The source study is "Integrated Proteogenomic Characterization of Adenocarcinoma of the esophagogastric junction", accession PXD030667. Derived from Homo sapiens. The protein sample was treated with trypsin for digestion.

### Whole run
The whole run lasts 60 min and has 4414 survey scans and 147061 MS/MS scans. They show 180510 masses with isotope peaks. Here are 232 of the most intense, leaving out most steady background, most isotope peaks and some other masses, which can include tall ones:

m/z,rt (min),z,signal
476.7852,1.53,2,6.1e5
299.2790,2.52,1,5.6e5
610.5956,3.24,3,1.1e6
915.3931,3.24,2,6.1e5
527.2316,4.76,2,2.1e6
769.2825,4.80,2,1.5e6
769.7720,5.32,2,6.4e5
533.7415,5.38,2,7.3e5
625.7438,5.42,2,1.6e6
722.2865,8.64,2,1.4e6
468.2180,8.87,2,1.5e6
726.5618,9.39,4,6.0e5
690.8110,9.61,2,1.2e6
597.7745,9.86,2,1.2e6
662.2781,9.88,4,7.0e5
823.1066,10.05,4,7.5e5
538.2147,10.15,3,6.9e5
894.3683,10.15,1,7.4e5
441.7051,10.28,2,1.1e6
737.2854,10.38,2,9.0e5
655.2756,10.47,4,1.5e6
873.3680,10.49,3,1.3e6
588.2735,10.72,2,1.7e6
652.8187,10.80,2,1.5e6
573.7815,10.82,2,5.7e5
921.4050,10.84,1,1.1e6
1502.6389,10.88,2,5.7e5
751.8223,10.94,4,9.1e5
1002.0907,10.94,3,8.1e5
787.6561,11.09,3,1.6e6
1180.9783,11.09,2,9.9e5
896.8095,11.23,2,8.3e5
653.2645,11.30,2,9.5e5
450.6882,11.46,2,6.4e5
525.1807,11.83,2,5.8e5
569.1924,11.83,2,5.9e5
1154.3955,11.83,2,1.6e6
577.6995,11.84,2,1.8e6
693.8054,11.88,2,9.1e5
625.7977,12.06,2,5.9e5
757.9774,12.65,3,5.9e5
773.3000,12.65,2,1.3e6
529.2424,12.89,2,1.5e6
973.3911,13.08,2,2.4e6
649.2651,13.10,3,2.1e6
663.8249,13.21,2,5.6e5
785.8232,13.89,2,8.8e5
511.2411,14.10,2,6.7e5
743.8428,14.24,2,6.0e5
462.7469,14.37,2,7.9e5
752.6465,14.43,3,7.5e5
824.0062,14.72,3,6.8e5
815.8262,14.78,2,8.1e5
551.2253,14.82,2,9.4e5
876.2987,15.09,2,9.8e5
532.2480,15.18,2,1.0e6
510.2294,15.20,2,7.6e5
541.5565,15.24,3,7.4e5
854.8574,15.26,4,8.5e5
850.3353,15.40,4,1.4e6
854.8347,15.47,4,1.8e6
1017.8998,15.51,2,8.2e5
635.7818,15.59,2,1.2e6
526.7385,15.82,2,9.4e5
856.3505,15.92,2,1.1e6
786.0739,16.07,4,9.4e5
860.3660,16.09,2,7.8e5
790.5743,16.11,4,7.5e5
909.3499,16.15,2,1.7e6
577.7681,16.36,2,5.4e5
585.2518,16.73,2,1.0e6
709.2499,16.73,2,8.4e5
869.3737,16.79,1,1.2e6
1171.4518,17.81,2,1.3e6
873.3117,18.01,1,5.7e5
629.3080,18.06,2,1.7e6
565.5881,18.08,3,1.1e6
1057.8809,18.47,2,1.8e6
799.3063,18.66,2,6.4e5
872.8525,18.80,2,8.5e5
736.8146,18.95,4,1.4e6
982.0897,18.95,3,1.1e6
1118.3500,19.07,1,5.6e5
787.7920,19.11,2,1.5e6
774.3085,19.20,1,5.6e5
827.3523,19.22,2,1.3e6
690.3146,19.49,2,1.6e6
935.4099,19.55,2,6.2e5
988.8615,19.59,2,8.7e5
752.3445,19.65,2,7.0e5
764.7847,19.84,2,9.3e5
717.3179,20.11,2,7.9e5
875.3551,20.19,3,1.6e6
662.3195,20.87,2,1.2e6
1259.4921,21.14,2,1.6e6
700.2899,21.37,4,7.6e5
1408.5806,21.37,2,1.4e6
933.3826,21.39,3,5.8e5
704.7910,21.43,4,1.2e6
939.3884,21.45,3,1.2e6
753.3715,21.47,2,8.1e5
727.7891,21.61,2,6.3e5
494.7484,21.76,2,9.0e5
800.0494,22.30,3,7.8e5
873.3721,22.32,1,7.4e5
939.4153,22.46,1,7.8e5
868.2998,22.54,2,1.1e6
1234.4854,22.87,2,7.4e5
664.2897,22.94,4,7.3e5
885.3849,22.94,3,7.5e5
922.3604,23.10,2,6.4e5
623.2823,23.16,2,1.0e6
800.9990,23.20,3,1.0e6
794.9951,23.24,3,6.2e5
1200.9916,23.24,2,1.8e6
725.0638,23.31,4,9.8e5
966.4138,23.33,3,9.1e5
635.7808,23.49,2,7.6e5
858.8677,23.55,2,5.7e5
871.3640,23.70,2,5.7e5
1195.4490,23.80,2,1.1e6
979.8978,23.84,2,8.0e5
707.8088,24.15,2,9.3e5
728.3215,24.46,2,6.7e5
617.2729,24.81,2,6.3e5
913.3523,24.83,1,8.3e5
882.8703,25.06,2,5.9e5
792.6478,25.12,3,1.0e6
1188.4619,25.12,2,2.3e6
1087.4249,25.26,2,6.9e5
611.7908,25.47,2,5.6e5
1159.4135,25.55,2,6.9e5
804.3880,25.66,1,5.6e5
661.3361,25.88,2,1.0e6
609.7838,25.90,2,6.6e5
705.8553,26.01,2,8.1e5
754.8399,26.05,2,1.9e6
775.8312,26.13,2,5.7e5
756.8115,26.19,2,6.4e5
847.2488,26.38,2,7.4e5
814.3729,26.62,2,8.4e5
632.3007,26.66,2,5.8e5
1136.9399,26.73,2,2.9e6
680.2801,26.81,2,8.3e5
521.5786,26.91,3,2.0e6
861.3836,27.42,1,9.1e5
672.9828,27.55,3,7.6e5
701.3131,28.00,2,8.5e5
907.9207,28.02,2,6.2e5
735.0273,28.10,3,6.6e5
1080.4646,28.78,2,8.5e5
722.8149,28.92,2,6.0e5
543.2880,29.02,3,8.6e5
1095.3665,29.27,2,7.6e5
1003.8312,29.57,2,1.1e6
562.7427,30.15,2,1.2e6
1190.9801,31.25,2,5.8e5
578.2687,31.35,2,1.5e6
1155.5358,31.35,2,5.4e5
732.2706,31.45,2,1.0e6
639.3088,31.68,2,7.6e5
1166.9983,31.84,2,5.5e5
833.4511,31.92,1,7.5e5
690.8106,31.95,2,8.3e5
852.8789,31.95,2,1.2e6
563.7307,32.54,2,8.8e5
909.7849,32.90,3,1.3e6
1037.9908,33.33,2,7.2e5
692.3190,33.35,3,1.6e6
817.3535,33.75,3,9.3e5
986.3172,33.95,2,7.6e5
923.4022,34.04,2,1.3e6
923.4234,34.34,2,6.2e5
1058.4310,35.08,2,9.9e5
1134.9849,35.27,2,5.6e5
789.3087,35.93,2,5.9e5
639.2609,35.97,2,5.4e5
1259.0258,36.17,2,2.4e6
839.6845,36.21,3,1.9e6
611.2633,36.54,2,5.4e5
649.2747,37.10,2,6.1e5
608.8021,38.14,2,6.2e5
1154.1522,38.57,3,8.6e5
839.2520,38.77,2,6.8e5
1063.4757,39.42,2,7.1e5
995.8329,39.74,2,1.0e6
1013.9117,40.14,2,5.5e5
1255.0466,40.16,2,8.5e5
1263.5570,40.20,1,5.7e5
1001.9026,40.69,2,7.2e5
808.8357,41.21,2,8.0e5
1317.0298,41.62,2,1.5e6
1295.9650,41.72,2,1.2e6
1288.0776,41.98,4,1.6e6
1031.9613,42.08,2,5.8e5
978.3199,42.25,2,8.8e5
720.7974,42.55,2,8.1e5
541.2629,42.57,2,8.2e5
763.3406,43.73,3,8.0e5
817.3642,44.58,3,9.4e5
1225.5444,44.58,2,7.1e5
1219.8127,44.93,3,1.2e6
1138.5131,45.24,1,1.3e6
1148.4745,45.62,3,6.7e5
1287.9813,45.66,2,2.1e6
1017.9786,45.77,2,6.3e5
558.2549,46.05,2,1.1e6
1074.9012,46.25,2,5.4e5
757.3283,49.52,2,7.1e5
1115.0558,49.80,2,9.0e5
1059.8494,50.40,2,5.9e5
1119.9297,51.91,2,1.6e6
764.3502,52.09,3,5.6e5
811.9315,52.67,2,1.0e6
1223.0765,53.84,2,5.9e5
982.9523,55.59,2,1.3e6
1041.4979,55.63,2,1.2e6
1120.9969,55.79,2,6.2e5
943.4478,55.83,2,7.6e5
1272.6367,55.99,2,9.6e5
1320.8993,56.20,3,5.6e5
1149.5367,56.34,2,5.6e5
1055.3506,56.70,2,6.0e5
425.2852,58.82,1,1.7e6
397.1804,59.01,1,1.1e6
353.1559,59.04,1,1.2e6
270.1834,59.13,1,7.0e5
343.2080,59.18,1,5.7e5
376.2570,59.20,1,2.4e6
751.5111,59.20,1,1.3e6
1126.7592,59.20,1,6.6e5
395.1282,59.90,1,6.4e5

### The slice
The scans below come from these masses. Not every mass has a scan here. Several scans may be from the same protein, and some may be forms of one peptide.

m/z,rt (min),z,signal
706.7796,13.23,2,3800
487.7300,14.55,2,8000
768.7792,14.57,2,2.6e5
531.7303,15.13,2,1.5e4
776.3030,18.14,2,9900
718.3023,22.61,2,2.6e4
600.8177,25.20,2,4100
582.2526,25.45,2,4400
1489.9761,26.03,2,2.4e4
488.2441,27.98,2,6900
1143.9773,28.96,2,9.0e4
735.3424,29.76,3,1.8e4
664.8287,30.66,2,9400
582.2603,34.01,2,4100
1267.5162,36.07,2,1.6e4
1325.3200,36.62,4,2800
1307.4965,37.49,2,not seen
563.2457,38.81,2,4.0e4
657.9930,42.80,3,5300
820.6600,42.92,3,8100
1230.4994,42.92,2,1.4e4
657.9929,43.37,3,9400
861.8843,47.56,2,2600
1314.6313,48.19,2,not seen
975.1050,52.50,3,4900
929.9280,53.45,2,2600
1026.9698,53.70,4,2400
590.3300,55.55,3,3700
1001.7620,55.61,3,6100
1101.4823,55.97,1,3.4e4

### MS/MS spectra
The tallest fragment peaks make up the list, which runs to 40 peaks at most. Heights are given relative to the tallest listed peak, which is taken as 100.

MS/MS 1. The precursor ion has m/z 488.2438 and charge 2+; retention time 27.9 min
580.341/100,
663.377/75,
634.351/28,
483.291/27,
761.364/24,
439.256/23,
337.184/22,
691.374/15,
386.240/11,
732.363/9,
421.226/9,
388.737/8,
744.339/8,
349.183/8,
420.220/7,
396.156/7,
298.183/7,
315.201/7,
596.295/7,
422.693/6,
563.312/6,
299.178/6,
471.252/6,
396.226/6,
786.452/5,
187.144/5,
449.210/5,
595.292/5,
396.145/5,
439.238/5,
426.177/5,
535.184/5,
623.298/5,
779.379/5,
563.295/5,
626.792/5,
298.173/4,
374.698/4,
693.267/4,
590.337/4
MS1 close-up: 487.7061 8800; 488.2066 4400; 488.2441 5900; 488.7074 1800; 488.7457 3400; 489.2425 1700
Putative peptide: TIT(+79.97)PPAAPK
Confidence: 99%
From: PHD finger protein 21A (PHF21A, Q96BD5)
Fragment matches: y3 at 315.201, y4 at 386.240, y5 at 483.291, y6 at 580.341, y7 at 761.364, b3 at 396.156, y7-H3PO4 at 663.377, y7-NH3 at 744.339, y8-H3PO4++ at 388.737, b3-H3PO4 at 298.173, b6-H3PO4 at 563.312, b7-H3PO4 at 634.351, a2 at 187.144, precursor-H3PO4++ at 439.256, internal PPAA at 337.184

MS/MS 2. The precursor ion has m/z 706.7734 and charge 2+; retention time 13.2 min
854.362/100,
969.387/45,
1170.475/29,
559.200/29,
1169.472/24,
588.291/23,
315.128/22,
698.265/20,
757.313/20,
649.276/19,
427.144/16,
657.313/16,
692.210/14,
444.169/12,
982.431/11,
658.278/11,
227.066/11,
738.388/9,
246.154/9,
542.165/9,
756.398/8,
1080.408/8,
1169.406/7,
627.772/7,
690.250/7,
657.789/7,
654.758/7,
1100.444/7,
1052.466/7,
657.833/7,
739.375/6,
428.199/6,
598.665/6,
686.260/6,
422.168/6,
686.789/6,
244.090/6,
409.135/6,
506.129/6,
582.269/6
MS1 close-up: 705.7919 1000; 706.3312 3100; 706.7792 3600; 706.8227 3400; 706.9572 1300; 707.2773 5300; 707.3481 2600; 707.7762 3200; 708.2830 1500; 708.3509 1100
Putative peptide: DQAEDPASS(+79.97)PTSK
Confidence: 55%
Could also be: DQAEDPASSPTS(+79.97)K, probability 20%; DQAEDPAS(+79.97)SPTSK, probability 10%; DQAEDPASSPT(+79.97)SK, probability 10%
From: Transmembrane protein 132E (TMEM132E, Q6IEE7)
Fragment matches, assuming the first: y7 at 757.313, y8 at 854.362, y9 at 969.387, y11 at 1169.472, y12++ at 649.276, b2 at 244.090, b3 at 315.128, b4 at 444.169, b5 at 559.200, y6-H3PO4 at 588.291, y8-H3PO4 at 756.398, y10-H2O at 1080.408, b2-NH3 at 227.066, b4-NH3 at 427.144, b5-NH3 at 542.165, precursor-H3PO4++ at 657.789, precursor-NH3++ at 698.265, y11 M+1 at 1170.475

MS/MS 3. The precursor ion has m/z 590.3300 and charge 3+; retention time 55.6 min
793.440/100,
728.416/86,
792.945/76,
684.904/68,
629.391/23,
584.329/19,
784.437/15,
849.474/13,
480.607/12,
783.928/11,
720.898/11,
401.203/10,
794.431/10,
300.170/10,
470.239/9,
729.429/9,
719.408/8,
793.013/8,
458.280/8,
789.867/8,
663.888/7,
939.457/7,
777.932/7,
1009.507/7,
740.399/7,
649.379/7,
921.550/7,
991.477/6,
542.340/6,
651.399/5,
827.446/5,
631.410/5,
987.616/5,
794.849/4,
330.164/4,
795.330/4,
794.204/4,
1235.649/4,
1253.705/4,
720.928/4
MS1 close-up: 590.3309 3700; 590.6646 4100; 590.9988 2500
Putative peptide: ALESPERPFLAILGGAK
Confidence: 90%
From: Phosphoglycerate kinase 1 (PGK1, P00558)
Fragment matches: y7 at 629.391, y13++ at 684.904, y14++ at 728.416, y15++ at 792.945, y16++ at 849.474, b4 at 401.203, b13++ at 719.408, y15-H2O++ at 783.928, y15-NH3++ at 784.437, b9-H2O at 1009.507, precursor-H2O+++ at 584.329, internal LES at 330.164, internal SPER at 470.239, y15++ M+1 at 793.440

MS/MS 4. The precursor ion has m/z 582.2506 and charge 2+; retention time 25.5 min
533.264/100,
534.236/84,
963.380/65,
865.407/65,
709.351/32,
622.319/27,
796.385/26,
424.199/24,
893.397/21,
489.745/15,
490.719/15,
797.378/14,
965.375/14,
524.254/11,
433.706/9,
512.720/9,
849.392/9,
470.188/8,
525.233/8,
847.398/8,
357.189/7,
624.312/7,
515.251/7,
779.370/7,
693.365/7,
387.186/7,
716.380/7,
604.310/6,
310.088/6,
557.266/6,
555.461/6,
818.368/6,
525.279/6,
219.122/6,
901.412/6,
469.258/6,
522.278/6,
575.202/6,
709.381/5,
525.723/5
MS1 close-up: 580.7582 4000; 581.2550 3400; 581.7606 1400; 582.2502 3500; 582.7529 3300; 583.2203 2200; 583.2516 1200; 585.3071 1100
Putative peptide: SLS(+79.97)SSTC(+57.02)ITK
Confidence: 98%
From: Pro-interleukin-16 (IL16, Q14005)
Fragment matches: y5 at 622.319, y6 at 709.351, y7 at 796.385, y8 at 963.380, y5-H2O at 604.310, y7-NH3 at 779.370, y8-H3PO4 at 865.407, y9-H3PO4++ at 489.745, b8-H3PO4 at 818.368, precursor-H3PO4++ at 533.264

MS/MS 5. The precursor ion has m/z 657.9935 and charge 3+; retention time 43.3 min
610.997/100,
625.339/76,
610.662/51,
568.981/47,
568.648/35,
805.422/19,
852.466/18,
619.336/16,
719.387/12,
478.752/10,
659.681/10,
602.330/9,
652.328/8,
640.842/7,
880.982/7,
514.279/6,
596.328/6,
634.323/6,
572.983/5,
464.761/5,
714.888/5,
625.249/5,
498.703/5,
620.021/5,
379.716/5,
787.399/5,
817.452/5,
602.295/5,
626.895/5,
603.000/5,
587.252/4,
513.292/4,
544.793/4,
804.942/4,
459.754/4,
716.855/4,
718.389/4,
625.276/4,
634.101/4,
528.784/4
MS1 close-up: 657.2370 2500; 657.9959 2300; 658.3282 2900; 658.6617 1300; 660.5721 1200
Putative peptide: ST(+79.97)PGLRPQHLSGLEMIR
Confidence: 55%
Could also be: S(+79.97)TPGLRPQHLSGLEMIR, probability 35%
From: RNA 3'-terminal phosphate cyclase (RTCA, O00442)
Fragment matches, assuming the first: y6 at 718.389, y7 at 805.422, y8++ at 459.754, y11++ at 640.842, y15++ at 852.466, y15+++ at 568.648, y7-H2O at 787.399, b9-H3PO4++ at 478.752, precursor-H3PO4+++ at 625.339, precursor-NH3+++ at 652.328, y15+++ M+1 at 568.981

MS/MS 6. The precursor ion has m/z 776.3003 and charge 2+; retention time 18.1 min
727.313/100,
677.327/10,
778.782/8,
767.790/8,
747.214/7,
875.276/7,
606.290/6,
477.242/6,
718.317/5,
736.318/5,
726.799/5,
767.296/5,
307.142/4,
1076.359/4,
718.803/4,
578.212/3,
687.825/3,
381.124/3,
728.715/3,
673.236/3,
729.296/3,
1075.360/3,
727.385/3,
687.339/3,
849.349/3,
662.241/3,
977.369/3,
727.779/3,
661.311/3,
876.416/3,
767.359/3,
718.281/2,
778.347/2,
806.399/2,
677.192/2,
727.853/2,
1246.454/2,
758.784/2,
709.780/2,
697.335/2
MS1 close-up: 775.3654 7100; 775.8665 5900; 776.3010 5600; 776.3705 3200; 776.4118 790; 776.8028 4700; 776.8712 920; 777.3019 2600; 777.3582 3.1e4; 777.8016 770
Putative peptide: GRS(+79.97)GS(+79.97)AAQAEGLC(+57.02)K
Confidence: 99%
From: Dol-P-Man:Man(5)GlcNAc(2)-PP-Dol alpha-1,3-mannosyltransferase (ALG3, Q92685)
Fragment matches: y2 at 307.142, y4 at 477.242, y5 at 606.290, y6 at 677.327, y8 at 876.416, b3 at 381.124, b7 at 747.214, b8 at 875.276, b10 at 1075.360, b6-H3PO4 at 578.212, b10-H3PO4 at 977.369, precursor-H3PO4++ at 727.313, precursor-H2O++ at 767.296, precursor-NH3++ at 767.790, b10 M+1 at 1076.359

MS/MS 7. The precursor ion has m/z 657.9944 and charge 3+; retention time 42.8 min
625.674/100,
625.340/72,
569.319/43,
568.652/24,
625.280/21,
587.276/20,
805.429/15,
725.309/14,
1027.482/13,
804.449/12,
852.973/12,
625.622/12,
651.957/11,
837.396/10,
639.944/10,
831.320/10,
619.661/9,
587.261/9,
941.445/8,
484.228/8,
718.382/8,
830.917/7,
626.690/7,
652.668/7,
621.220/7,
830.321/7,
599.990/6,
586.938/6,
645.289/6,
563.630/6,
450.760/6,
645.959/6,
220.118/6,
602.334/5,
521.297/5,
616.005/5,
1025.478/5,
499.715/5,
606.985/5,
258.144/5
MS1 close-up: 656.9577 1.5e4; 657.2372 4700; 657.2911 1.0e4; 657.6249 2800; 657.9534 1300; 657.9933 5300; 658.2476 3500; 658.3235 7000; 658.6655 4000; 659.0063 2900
Putative peptide: ST(+79.97)PGLRPQHLSGLEMIR
Confidence: 35%
Could also be: S(+79.97)TPGLRPQHLSGLEMIR, probability 25%
From: RNA 3'-terminal phosphate cyclase (RTCA, O00442), if the peptide is right
Fragment matches, assuming the first: y6 at 718.382, y7 at 805.429, y15+++ at 568.652, y8-H2O++ at 450.760, precursor-H3PO4+++ at 625.340, precursor-H3PO4+++ M+1 at 625.674

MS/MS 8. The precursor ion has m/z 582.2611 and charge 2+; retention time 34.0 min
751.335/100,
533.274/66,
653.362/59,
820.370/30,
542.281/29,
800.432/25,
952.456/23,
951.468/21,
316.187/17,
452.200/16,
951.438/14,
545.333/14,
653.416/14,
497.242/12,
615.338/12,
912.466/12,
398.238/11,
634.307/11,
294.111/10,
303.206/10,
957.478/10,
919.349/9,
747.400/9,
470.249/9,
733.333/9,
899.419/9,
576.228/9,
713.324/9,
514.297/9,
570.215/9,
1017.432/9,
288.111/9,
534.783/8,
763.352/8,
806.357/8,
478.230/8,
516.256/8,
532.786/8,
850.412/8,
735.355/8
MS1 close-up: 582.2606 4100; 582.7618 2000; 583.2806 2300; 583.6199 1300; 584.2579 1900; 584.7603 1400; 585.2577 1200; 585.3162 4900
Putative peptide: HQWS(+79.97)LEGVK
Confidence: 99%
From: Pro-interleukin-16 (IL16, Q14005)
Fragment matches: y3 at 303.206, y5 at 545.333, b3 at 452.200, b8 at 1017.432, y7-H3PO4 at 800.432, b5-H3PO4 at 634.307, b6-H3PO4 at 763.352, b7-H3PO4 at 820.370, precursor-H3PO4++ at 533.274

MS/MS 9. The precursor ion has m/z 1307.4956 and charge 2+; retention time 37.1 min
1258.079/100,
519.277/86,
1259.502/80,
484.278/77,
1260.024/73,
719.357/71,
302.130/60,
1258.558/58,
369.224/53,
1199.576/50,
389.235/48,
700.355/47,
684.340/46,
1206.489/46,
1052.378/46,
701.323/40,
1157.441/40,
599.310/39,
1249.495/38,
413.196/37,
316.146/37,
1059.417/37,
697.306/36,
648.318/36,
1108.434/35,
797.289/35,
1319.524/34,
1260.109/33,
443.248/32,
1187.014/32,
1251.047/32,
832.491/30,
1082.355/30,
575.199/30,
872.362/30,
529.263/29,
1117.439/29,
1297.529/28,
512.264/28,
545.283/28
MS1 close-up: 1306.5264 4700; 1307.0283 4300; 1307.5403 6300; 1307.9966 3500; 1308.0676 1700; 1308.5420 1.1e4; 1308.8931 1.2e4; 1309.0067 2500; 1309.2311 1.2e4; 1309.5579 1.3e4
Putative peptide: VSDPISTS(+79.97)ESS(+79.97)EEEEEAEAETAK
Confidence: 20%
Could also be: VSDPISTSES(+79.97)S(+79.97)EEEEEAEAETAK, probability 15%; VSDPISTS(+79.97)ES(+79.97)SEEEEEAEAETAK, probability 15%; VSDPIS(+79.97)TSESS(+79.97)EEEEEAEAETAK, probability 10%
From: Treacle protein (TCOF1, Q13428), if the peptide is right
Fragment matches, assuming the first: y5 at 519.277, y6 at 648.318, y7 at 719.357, b3 at 302.130, b5 at 512.264, b6 at 599.310, b7 at 700.355, y19-H3PO4++ at 1059.417, a5 at 484.278

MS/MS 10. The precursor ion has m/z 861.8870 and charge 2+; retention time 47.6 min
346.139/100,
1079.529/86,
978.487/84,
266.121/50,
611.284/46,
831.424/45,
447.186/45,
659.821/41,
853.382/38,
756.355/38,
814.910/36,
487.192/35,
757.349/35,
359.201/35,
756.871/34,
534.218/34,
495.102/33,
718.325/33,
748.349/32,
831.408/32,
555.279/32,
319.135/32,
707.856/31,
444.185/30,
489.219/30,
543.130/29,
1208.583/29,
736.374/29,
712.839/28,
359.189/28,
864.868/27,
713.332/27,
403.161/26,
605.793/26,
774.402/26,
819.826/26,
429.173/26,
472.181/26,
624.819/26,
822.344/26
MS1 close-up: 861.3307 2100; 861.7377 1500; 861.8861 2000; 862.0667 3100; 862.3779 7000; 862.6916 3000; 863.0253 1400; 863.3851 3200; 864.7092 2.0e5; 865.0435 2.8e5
Putative peptide: ISS(+79.97)FETFGSSQLPDK
Confidence: 90%
Could also be: IS(+79.97)SFETFGSSQLPDK, probability 5%
From: Pro-interleukin-16 (IL16, Q14005)
Fragment matches, assuming the first: y3 at 359.189, y7 at 774.402, y8 at 831.424, y9 at 978.487, y10 at 1079.529, y11 at 1208.583, y13-H3PO4++ at 712.839, y14-H3PO4++ at 756.355, precursor-NH3++ at 853.382

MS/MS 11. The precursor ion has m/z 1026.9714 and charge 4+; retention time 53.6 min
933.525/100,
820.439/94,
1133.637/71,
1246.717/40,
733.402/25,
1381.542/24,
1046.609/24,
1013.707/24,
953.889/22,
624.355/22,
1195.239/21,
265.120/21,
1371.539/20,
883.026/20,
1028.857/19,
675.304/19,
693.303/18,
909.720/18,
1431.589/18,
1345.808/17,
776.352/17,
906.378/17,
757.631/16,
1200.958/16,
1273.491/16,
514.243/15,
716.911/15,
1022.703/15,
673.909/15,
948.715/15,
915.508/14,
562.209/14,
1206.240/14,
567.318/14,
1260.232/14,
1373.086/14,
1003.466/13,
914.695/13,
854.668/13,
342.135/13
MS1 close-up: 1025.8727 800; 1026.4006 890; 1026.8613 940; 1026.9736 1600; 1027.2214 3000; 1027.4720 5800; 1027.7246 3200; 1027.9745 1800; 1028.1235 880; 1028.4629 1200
Putative peptide: EYTEGLTEAKEDDDGDHS(+79.97)SLQSGQSVISLLSSEELKK
Confidence: 30%
Could also be: EYTEGLTEAKEDDDGDHSS(+79.97)LQSGQSVISLLSSEELKK, probability 30%; EYTEGLTEAKEDDDGDHSSLQS(+79.97)GQSVISLLSSEELKK, probability 20%; EYT(+79.97)EGLTEAKEDDDGDHSSLQSGQSVISLLSSEELKK, probability 5%
From: Pro-interleukin-16 (IL16, Q14005)
Fragment matches, assuming the first: y6 at 733.402, y7 at 820.439, y8 at 933.525, y9 at 1046.609, y10 at 1133.637, y10++ at 567.318, y11 at 1246.717, y12 at 1345.808, y13++ at 716.911, b6 at 693.303, b21++ at 1200.958, y8-H2O at 915.508, b5-H2O at 562.209, b6-H2O at 675.304, b7-H2O at 776.352, b25-H2O++ at 1371.539, a2 at 265.120, precursor-NH3++++ at 1022.703

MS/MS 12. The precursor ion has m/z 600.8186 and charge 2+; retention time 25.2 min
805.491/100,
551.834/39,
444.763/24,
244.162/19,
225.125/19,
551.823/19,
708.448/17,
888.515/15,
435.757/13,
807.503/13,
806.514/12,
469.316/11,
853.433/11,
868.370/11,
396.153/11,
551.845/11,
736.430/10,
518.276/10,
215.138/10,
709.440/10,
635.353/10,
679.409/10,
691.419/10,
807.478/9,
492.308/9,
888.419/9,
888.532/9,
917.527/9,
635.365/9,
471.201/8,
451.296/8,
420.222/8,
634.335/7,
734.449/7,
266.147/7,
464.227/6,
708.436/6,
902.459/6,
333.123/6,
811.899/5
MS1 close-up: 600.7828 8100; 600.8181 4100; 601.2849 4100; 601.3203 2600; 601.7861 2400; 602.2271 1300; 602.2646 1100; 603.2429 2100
Against scan 1, the neutral mass is about 225.15 Da heavier. Shared peaks include scan 1's b3. Shifted by that mass: scan 1's y5 to 708.436 (y7 here), y6 to 805.491 (y8 here).
Putative peptide: TIT(+79.97)PPAAPKPK
Confidence: 99%
From: PHD finger protein 21A (PHF21A, Q96BD5)
Fragment matches: y2 at 244.162, y4 at 469.316, y7 at 708.436, y8 at 805.491, b2 at 215.138, b3 at 396.153, y7-NH3 at 691.419, y9-H3PO4 at 888.532, y9-H3PO4++ at 444.763, precursor-H3PO4++ at 551.834, internal PPA at 266.147

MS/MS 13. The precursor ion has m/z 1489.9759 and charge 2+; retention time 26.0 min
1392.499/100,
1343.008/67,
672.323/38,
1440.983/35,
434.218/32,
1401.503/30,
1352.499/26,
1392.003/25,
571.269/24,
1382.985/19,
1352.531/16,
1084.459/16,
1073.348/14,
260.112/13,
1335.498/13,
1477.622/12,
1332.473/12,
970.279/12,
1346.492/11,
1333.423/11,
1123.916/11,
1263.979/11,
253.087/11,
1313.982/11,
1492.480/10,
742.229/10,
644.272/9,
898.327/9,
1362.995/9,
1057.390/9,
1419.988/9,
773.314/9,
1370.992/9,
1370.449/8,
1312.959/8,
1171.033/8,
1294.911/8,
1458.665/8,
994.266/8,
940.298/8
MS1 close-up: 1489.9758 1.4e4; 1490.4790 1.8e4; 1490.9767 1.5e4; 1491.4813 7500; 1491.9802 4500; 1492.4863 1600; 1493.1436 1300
Putative peptide: no peptide assigned

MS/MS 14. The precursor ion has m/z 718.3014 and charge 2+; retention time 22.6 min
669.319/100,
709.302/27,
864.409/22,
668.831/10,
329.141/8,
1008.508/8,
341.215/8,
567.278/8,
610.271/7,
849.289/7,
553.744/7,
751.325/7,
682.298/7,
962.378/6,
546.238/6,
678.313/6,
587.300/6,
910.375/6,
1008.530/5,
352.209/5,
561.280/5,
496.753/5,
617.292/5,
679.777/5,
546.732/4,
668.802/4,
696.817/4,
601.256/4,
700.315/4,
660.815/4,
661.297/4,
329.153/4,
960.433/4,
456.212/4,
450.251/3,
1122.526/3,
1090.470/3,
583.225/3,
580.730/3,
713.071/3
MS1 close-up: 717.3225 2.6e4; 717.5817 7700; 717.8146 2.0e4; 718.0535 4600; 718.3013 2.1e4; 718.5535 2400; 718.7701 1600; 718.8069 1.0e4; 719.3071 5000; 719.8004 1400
Putative peptide: SEEKIS(+79.97)DSEGFK
Confidence: 98%
From: Splicing factor, proline- and glutamine-rich (SFPQ, P23246)
Fragment matches: y5 at 567.278, y6 at 682.298, y7 at 849.289, y8 at 962.378, y9 at 1090.470, b5 at 587.300, y7-H3PO4 at 751.325, y8-H3PO4 at 864.409, y9-H3PO4++ at 496.753, y10-H3PO4++ at 561.280, y10-H2O++ at 601.256, b4-H2O at 456.212, precursor-H3PO4++ at 669.319, precursor-H2O++ at 709.302

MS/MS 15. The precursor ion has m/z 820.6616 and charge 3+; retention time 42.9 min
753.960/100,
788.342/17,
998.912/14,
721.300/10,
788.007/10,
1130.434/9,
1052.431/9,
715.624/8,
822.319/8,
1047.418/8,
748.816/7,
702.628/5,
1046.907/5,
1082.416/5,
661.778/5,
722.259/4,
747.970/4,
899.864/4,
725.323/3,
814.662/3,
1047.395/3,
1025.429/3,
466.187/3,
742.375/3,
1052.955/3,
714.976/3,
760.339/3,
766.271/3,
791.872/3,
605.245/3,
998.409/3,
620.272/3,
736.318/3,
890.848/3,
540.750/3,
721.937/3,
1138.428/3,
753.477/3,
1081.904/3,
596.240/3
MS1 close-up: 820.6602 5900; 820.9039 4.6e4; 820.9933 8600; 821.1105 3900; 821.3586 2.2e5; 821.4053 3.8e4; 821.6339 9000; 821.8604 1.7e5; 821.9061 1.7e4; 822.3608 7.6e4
Putative peptide: SLPS(+79.97)PTSTDGDIHEDFC(+57.02)SVC(+57.02)R
Confidence: 60%
From: PHD finger protein 21A (PHF21A, Q96BD5), if the peptide is right
Fragment matches: y9++ at 605.245, y10++ at 661.778, y17++ at 998.409, y18++ at 1081.904, y19++ at 1130.434, y19+++ at 753.960, b11 at 1138.428, y9-H2O++ at 596.240, y15-NH3++ at 890.848, precursor-H3PO4+++ at 788.007, precursor-H2O+++ at 814.662, precursor-H3PO4+++ M+1 at 788.342

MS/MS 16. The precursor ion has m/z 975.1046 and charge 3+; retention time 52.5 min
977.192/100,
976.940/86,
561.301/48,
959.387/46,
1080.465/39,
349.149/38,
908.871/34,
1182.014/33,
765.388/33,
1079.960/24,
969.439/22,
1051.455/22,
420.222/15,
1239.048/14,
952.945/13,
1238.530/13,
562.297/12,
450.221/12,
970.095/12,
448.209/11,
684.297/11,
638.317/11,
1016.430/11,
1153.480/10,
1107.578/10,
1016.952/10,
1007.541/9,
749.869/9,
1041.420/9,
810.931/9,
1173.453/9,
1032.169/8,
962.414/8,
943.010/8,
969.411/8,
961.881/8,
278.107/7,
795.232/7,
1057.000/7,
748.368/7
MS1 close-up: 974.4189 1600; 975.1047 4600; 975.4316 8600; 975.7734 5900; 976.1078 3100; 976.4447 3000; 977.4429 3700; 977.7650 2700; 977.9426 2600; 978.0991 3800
Putative peptide: YNAVLGFGALTPTSPQSSHPDS(+79.97)PENEK
Confidence: 60%
Could also be: YNAVLGFGALTPTSPQSS(+79.97)HPDSPENEK, probability 10%; YNAVLGFGALTPTS(+79.97)PQSSHPDSPENEK, probability 5%; YNAVLGFGALTPTSPQS(+79.97)SHPDSPENEK, probability 5%
From: PHD finger protein 21A (PHF21A, Q96BD5)
Fragment matches, assuming the first: y16++ at 908.871, y17++ at 959.387, y19++ at 1051.455, y20++ at 1079.960, y21++ at 1153.480, y22++ at 1182.014, b3 at 349.149, b5 at 561.301, b7 at 765.388, b11 at 1107.578, b7-NH3 at 748.368, precursor-NH3+++ at 969.439, y20++ M+1 at 1080.465

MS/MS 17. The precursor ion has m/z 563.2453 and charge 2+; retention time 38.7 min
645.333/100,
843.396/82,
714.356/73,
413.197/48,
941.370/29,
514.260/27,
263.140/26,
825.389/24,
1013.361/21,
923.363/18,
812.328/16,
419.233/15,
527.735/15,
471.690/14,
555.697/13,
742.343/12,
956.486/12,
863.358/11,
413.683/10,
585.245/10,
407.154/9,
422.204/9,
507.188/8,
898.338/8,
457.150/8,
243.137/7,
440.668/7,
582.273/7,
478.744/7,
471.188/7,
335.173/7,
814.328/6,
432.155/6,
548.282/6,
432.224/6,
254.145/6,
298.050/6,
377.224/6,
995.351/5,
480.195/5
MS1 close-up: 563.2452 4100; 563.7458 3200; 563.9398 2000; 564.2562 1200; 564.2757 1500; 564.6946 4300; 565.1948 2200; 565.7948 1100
Putative peptide: ALES(+79.97)PERPF
Confidence: 99%
From: Phosphoglycerate kinase 1 (PGK1, P00558)
Fragment matches: y2 at 263.140, y3 at 419.233, y4 at 548.282, y5 at 645.333, y6 at 812.328, y7 at 941.370, y7++ at 471.188, y8++ at 527.735, b7 at 863.358, y6-H3PO4 at 714.356, y7-H3PO4 at 843.396, y7-H2O at 923.363, y7-H3PO4++ at 422.204, y8-H3PO4 at 956.486, y8-H3PO4++ at 478.744, precursor-H3PO4++ at 514.260

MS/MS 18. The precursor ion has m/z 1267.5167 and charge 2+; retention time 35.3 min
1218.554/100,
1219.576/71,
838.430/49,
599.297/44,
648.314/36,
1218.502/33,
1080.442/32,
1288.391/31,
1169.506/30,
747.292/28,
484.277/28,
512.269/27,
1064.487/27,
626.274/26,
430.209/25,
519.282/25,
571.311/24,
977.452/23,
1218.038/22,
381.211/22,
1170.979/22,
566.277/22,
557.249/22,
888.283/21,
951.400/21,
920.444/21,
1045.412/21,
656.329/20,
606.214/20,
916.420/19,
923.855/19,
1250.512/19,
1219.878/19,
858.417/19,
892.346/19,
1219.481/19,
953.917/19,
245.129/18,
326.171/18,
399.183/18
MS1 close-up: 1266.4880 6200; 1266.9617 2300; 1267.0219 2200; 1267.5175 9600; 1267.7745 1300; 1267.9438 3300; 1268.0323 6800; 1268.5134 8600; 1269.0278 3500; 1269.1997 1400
Putative peptide: VSDPISTSESS(+79.97)EEEEEAEAETAK
Confidence: 45%
Could also be: VSDPISTSES(+79.97)SEEEEEAEAETAK, probability 30%; VSDPISTS(+79.97)ESSEEEEEAEAETAK, probability 10%
From: Treacle protein (TCOF1, Q13428), if the peptide is right
Fragment matches, assuming the first: y5 at 519.282, y6 at 648.314, y9 at 977.452, b4 at 399.183, b5 at 512.269, b6 at 599.297, b9 at 916.420, a5 at 484.277, precursor-H3PO4++ at 1218.502, internal DPI at 326.171

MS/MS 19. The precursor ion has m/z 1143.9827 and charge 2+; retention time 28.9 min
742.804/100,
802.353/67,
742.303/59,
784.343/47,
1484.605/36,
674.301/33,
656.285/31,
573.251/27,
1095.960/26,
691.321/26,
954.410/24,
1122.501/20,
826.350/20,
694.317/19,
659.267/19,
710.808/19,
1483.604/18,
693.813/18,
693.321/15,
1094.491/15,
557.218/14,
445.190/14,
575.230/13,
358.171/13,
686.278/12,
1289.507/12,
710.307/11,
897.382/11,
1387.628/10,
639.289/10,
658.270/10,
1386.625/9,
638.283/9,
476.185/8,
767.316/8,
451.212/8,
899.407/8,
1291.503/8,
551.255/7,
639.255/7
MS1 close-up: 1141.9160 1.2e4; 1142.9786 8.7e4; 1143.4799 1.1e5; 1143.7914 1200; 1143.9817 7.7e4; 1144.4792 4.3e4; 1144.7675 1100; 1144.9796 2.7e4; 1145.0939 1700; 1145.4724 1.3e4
Putative peptide: no peptide assigned

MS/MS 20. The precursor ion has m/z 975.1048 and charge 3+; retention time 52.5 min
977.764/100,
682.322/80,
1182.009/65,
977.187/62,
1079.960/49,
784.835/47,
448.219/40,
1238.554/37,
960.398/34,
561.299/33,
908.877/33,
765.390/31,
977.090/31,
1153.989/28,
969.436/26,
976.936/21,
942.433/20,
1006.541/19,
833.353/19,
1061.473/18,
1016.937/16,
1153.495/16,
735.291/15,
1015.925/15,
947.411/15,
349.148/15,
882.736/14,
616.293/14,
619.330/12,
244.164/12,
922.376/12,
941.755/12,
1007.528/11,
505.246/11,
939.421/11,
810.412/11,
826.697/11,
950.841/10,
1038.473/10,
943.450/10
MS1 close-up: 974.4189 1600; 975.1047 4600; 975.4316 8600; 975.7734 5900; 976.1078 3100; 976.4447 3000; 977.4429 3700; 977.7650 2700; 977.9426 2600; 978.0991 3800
Putative peptide: YNAVLGFGALTPTSPQSSHPDS(+79.97)PENEK
Confidence: 45%
Could also be: YNAVLGFGALTPTSPQSS(+79.97)HPDSPENEK, probability 15%; YNAVLGFGALTPTS(+79.97)PQSSHPDSPENEK, probability 15%; YNAVLGFGALTPTSPQS(+79.97)SHPDSPENEK, probability 10%
From: PHD finger protein 21A (PHF21A, Q96BD5)
Fragment matches, assuming the first: y5 at 616.293, y16++ at 908.877, y18++ at 1015.925, y20++ at 1079.960, y21++ at 1153.495, y22++ at 1182.009, y23++ at 1238.554, y25+++ at 882.736, b3 at 349.148, b4 at 448.219, b5 at 561.299, b7 at 765.390, b10 at 1006.541, precursor-H3PO4+++ at 942.433, precursor-NH3+++ at 969.436, y21++ M+1 at 1153.989

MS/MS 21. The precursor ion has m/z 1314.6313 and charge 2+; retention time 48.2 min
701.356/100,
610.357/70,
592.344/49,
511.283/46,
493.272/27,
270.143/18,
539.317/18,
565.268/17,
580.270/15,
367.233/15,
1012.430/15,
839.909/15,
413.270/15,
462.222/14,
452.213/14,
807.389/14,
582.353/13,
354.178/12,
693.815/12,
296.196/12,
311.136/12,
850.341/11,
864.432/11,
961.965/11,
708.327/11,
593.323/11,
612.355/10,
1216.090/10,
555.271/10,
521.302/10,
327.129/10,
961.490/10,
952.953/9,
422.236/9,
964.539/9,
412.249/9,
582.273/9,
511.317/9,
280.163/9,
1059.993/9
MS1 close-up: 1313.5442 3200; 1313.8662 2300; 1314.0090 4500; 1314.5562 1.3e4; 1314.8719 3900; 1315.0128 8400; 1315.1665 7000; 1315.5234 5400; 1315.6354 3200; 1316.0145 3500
Putative peptide: GAAPTLVPQQPEQVLSSGS(+79.97)PAASEAR
Confidence: 30%
Could also be: GAAPTLVPQQPEQVLS(+79.97)SGSPAASEAR, probability 15%; GAAPTLVPQQPEQVLSS(+79.97)GSPAASEAR, probability 15%
From: Pro-interleukin-16 (IL16, Q14005), if the peptide is right
Fragment matches, assuming the first: y4 at 462.222, y7 at 701.356, b6 at 511.283, b7 at 610.357, y8-H2O at 850.341, b6-H2O at 493.272, b7-H2O at 592.344, internal APT at 270.143, internal PQQ at 354.178, internal PQQPE at 580.270, internal PQQPEQ at 708.327

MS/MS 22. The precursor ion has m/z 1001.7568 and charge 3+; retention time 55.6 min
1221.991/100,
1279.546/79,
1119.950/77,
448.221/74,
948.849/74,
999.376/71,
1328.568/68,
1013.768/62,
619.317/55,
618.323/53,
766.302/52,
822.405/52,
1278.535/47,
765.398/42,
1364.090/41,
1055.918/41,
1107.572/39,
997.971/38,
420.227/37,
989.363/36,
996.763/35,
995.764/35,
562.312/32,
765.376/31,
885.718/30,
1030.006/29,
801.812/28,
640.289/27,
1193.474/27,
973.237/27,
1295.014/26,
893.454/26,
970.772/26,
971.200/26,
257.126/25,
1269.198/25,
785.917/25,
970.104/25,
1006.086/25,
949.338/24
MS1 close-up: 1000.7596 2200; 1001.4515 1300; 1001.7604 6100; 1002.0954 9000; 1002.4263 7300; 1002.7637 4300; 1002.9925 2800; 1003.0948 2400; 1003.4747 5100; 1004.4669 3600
Putative peptide: YNAVLGFGALTPTS(+79.97)PQSSHPDS(+79.97)PENEK
Confidence: 50%
Could also be: YNAVLGFGALTPTS(+79.97)PQSS(+79.97)HPDSPENEK, probability 10%; YNAVLGFGALTPTS(+79.97)PQS(+79.97)SHPDSPENEK, probability 10%; YNAVLGFGALTPT(+79.97)SPQSSHPDS(+79.97)PENEK, probability 5%
From: PHD finger protein 21A (PHF21A, Q96BD5), if the peptide is right
Fragment matches, assuming the first: y13++ at 766.302, y16++ at 948.849, y17++ at 999.376, y18++ at 1055.918, y20++ at 1119.950, y21++ at 1193.474, y22++ at 1221.991, y23++ at 1278.535, y24+++ at 885.718, b4 at 448.221, b6 at 618.323, b7 at 765.398, b8 at 822.405, b9 at 893.454, b11 at 1107.572, precursor-H2O+++ at 995.764

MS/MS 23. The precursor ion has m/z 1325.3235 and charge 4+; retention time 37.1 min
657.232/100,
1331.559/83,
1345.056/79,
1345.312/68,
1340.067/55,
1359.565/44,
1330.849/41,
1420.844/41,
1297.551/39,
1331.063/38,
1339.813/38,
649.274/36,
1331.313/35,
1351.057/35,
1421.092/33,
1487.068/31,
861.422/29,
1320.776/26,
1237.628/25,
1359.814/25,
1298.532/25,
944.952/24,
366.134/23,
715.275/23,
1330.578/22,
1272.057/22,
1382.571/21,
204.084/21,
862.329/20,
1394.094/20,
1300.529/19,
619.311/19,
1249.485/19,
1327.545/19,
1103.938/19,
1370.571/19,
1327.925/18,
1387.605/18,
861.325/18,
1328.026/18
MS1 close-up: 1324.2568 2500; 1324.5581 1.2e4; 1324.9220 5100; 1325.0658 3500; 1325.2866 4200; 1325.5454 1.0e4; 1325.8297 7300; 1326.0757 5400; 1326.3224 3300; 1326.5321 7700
Putative peptide: unassigned

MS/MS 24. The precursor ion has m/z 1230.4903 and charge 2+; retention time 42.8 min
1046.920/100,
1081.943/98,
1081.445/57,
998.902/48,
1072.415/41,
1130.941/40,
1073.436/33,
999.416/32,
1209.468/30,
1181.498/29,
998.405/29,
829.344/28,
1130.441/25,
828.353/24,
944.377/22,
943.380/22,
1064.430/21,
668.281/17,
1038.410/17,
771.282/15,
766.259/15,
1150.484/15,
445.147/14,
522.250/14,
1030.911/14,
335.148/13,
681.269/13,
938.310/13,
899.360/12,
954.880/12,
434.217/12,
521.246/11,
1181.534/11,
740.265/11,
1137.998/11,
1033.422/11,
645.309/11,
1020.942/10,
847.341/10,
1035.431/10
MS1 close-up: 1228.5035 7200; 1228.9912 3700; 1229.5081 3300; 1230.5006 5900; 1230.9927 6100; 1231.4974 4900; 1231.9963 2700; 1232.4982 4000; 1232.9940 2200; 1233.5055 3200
Putative peptide: SLPS(+79.97)PTSTDGDIHEDFC(+57.02)SVC(+57.02)R
Confidence: 90%
Could also be: SLPSPT(+79.97)STDGDIHEDFC(+57.02)SVC(+57.02)R, probability 5%
From: PHD finger protein 21A (PHF21A, Q96BD5)
Fragment matches, assuming the first: y2 at 335.148, y3 at 434.217, y4 at 521.246, y5 at 681.269, y6 at 828.353, y7 at 943.380, y8 at 1072.415, y9 at 1209.468, y15++ at 899.360, y17++ at 998.405, y19++ at 1130.441, y14-NH3++ at 847.341, y19-H3PO4++ at 1081.445, y20-H3PO4++ at 1137.998, precursor-H3PO4++ at 1181.498, y7 M+1 at 944.377, y17++ M+1 at 998.902, y19-H3PO4++ M+1 at 1081.943, y19++ M+1 at 1130.941

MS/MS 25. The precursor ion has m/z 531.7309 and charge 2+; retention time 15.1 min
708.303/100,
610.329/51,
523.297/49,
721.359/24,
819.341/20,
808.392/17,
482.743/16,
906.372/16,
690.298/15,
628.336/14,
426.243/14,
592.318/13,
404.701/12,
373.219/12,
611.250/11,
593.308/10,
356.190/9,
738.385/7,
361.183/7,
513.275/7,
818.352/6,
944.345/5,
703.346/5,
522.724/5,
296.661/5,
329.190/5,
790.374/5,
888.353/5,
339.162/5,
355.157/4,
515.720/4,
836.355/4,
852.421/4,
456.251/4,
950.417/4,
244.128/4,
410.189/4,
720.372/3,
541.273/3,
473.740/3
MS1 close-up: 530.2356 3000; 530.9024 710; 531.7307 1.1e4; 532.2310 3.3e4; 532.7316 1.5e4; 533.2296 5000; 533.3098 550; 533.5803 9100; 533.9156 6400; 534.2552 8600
Putative peptide: GVSES(+79.97)PPPGR
Confidence: 99%
From: Pro-interleukin-16 (IL16, Q14005)
Fragment matches: y3 at 329.190, y4 at 426.243, y5 at 523.297, y6 at 690.298, y7 at 819.341, y8 at 906.372, b3 at 244.128, b9 at 888.353, y6-H3PO4 at 592.318, y6-H3PO4++ at 296.661, y7-H3PO4 at 721.359, y7-H3PO4++ at 361.183, y8-H3PO4 at 808.392, y8-H3PO4++ at 404.701, b4-H2O at 355.157, b9-H3PO4 at 790.374, precursor-H3PO4++ at 482.743, precursor-H2O++ at 522.724

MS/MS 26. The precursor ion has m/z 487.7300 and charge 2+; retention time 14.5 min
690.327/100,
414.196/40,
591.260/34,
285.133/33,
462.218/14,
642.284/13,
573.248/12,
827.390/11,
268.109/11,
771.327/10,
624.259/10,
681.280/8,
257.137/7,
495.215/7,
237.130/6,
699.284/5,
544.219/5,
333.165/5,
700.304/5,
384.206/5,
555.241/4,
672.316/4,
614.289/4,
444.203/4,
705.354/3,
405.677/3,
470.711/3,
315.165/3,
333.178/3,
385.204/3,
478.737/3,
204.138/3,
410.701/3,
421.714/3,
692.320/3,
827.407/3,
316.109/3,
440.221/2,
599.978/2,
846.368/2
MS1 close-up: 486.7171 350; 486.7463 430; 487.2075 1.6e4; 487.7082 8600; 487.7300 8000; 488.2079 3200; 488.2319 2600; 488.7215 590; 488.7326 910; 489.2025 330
Putative peptide: FHVEEEGK
Confidence: 98%
From: Phosphoglycerate kinase 1 (PGK1, P00558) (or a close relative)
Fragment matches: y3 at 333.178, y4 at 462.218, y5 at 591.260, y6 at 690.327, y7 at 827.390, y7++ at 414.196, b2 at 285.133, b3 at 384.206, b5 at 642.284, b6 at 771.327, y3-H2O at 315.165, y4-H2O at 444.203, y5-H2O at 573.248, y6-H2O at 672.316, b7-H2O++ at 405.677, a2 at 257.137, a5 at 614.289, internal HVEE at 495.215

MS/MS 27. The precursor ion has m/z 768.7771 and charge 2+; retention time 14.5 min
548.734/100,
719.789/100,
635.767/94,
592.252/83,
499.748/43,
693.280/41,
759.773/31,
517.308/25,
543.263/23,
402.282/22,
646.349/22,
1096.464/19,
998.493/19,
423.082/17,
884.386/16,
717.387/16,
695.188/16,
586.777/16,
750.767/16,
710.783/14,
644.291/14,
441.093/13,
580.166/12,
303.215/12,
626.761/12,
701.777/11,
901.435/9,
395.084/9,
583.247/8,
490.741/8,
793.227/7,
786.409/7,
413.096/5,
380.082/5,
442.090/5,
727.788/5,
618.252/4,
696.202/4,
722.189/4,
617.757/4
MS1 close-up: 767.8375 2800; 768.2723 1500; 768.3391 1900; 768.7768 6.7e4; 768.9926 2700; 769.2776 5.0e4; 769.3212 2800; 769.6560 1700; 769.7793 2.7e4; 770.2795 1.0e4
Putative peptide: DVT(+79.97)DHY(+79.97)EDVRK
Confidence: 30%
From: PCNA-interacting partner (PARPBP, Q9NWS1), if the peptide is right
Fragment matches: y2 at 303.215, y3 at 402.282, y4 at 517.308, y5 at 646.349, precursor-H3PO4++ at 719.789, precursor-H2O++ at 759.773

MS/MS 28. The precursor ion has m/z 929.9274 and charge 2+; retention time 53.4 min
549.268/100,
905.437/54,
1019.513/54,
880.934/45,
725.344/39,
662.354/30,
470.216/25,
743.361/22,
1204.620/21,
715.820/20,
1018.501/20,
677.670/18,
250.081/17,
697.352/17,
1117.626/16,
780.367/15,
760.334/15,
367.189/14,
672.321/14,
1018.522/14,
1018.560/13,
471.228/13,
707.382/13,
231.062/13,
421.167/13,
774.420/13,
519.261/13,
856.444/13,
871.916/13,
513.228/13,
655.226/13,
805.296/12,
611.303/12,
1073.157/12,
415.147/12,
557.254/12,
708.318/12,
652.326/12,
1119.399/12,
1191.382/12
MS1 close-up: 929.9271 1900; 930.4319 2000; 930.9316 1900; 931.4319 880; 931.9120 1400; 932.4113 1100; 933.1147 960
Putative peptide: LAS(+79.97)TN(+0.98)SSVLGADLPSSMK
Confidence: 85%
From: Treacle protein (TCOF1, Q13428)
Fragment matches: y5 at 549.268, y6 at 662.354, y9 at 905.437, y10 at 1018.522, y12 at 1204.620, b6 at 655.226, b6-H3PO4 at 557.254, b8-H3PO4 at 743.361, b9-H3PO4 at 856.444, precursor-H3PO4++ at 880.934

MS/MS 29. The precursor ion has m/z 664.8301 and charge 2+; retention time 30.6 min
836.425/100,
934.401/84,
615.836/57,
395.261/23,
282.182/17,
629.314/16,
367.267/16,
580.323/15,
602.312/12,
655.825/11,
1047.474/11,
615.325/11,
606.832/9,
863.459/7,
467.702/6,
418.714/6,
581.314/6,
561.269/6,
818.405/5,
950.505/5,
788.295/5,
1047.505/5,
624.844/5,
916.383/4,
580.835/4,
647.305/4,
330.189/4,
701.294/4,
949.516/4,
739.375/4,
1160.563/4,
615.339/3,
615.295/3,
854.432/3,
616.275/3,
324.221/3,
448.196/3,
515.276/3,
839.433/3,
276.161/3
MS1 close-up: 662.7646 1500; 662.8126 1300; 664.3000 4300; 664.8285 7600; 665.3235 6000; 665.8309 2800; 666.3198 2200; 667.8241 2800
Putative peptide: APIIPHSGS(+79.97)IEK
Confidence: 60%
Could also be: APIIPHS(+79.97)GSIEK, probability 40%
From: Zinc finger protein 830 (ZNF830, Q96NB3)
Fragment matches, assuming the first: y2 at 276.161, y8 at 934.401, y8++ at 467.702, y9 at 1047.474, y10 at 1160.563, y11++ at 629.314, b3 at 282.182, b4 at 395.261, y5-H3PO4 at 515.276, y6-H3PO4 at 602.312, y7-H3PO4 at 739.375, y8-H3PO4 at 836.425, y8-H2O at 916.383, y8-H3PO4++ at 418.714, y9-H3PO4 at 949.516, y11-H3PO4++ at 580.323, a4 at 367.267, precursor-H3PO4++ at 615.836, precursor-H2O++ at 655.825

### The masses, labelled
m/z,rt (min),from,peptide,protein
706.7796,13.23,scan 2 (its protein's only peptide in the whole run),DQAEDPASS(+79.97)PTSK (site uncertain),TMEM132E (rests on one peptide)
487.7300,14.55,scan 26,FHVEEEGK,PGK1 (or a close relative)
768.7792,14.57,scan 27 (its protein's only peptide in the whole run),DVT(+79.97)DHY(+79.97)EDVRK (only a guess),"PARPBP, if the peptide is right (rests on one peptide)"
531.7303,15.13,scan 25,GVSES(+79.97)PPPGR,IL16
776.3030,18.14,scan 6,GRS(+79.97)GS(+79.97)AAQAEGLC(+57.02)K,ALG3
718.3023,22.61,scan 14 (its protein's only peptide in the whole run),SEEKIS(+79.97)DSEGFK,SFPQ (rests on one peptide)
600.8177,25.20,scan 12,TIT(+79.97)PPAAPKPK,PHF21A
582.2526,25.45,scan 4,SLS(+79.97)SSTC(+57.02)ITK,IL16
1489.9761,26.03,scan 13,not assigned,-
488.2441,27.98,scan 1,TIT(+79.97)PPAAPK,PHF21A
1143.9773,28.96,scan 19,not assigned,-
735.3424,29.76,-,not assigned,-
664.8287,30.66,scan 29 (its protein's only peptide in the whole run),APIIPHSGS(+79.97)IEK (site uncertain),ZNF830 (rests on one peptide)
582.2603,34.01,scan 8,HQWS(+79.97)LEGVK,IL16
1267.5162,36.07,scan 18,VSDPISTSESS(+79.97)EEEEEAEAETAK (only a guess),"TCOF1, if the peptide is right"
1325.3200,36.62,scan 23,not assigned,-
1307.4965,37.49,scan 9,VSDPISTS(+79.97)ESS(+79.97)EEEEEAEAETAK (only a guess),"TCOF1, if the peptide is right"
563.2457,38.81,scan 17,ALES(+79.97)PERPF,PGK1
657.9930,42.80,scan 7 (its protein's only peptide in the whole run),ST(+79.97)PGLRPQHLSGLEMIR (only a guess),"RTCA, if the peptide is right (rests on one peptide)"
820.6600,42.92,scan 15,SLPS(+79.97)PTSTDGDIHEDFC(+57.02)SVC(+57.02)R (uncertain),"PHF21A, if the peptide is right"
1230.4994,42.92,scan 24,SLPS(+79.97)PTSTDGDIHEDFC(+57.02)SVC(+57.02)R (site uncertain),PHF21A
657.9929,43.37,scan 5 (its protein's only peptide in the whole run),ST(+79.97)PGLRPQHLSGLEMIR (site uncertain),RTCA (rests on one peptide)
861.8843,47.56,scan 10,ISS(+79.97)FETFGSSQLPDK (site uncertain),IL16
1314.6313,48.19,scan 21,GAAPTLVPQQPEQVLSSGS(+79.97)PAASEAR (only a guess),"IL16, if the peptide is right"
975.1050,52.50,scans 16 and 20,YNAVLGFGALTPTSPQSSHPDS(+79.97)PENEK (site uncertain),PHF21A
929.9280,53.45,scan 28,LAS(+79.97)TN(+0.98)SSVLGADLPSSMK,TCOF1
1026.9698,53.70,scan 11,EYTEGLTEAKEDDDGDHS(+79.97)SLQSGQSVISLLSSEELKK (site uncertain),IL16
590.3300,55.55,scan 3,ALESPERPFLAILGGAK,PGK1
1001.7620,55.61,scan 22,YNAVLGFGALTPTS(+79.97)PQSSHPDS(+79.97)PENEK (only a guess),"PHF21A, if the peptide is right"
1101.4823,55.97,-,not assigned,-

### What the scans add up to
- Scans 1, 12, 16, 20 and 24: 4 peptides of PHD finger protein 21A (PHF21A, Q96BD5). These scans cover residues 348-358, 434-460 and 475-495 of its 680 residues. Scans 15 and 22 may belong here too.
- Scans 3, 17 and 26: 3 peptides of Phosphoglycerate kinase 1 (PGK1, P00558). These scans cover residues 124-131 and 200-216 of its 417 residues. 1 of the peptides could also come from a close relative.
- Scans 4, 8, 10, 11 and 25: 5 peptides of Pro-interleukin-16 (IL16, Q14005). These scans cover residues 320-329, 468-476, 843-857, 918-927 and 1056-1092 of its 1332 residues. Scan 21 may belong here too.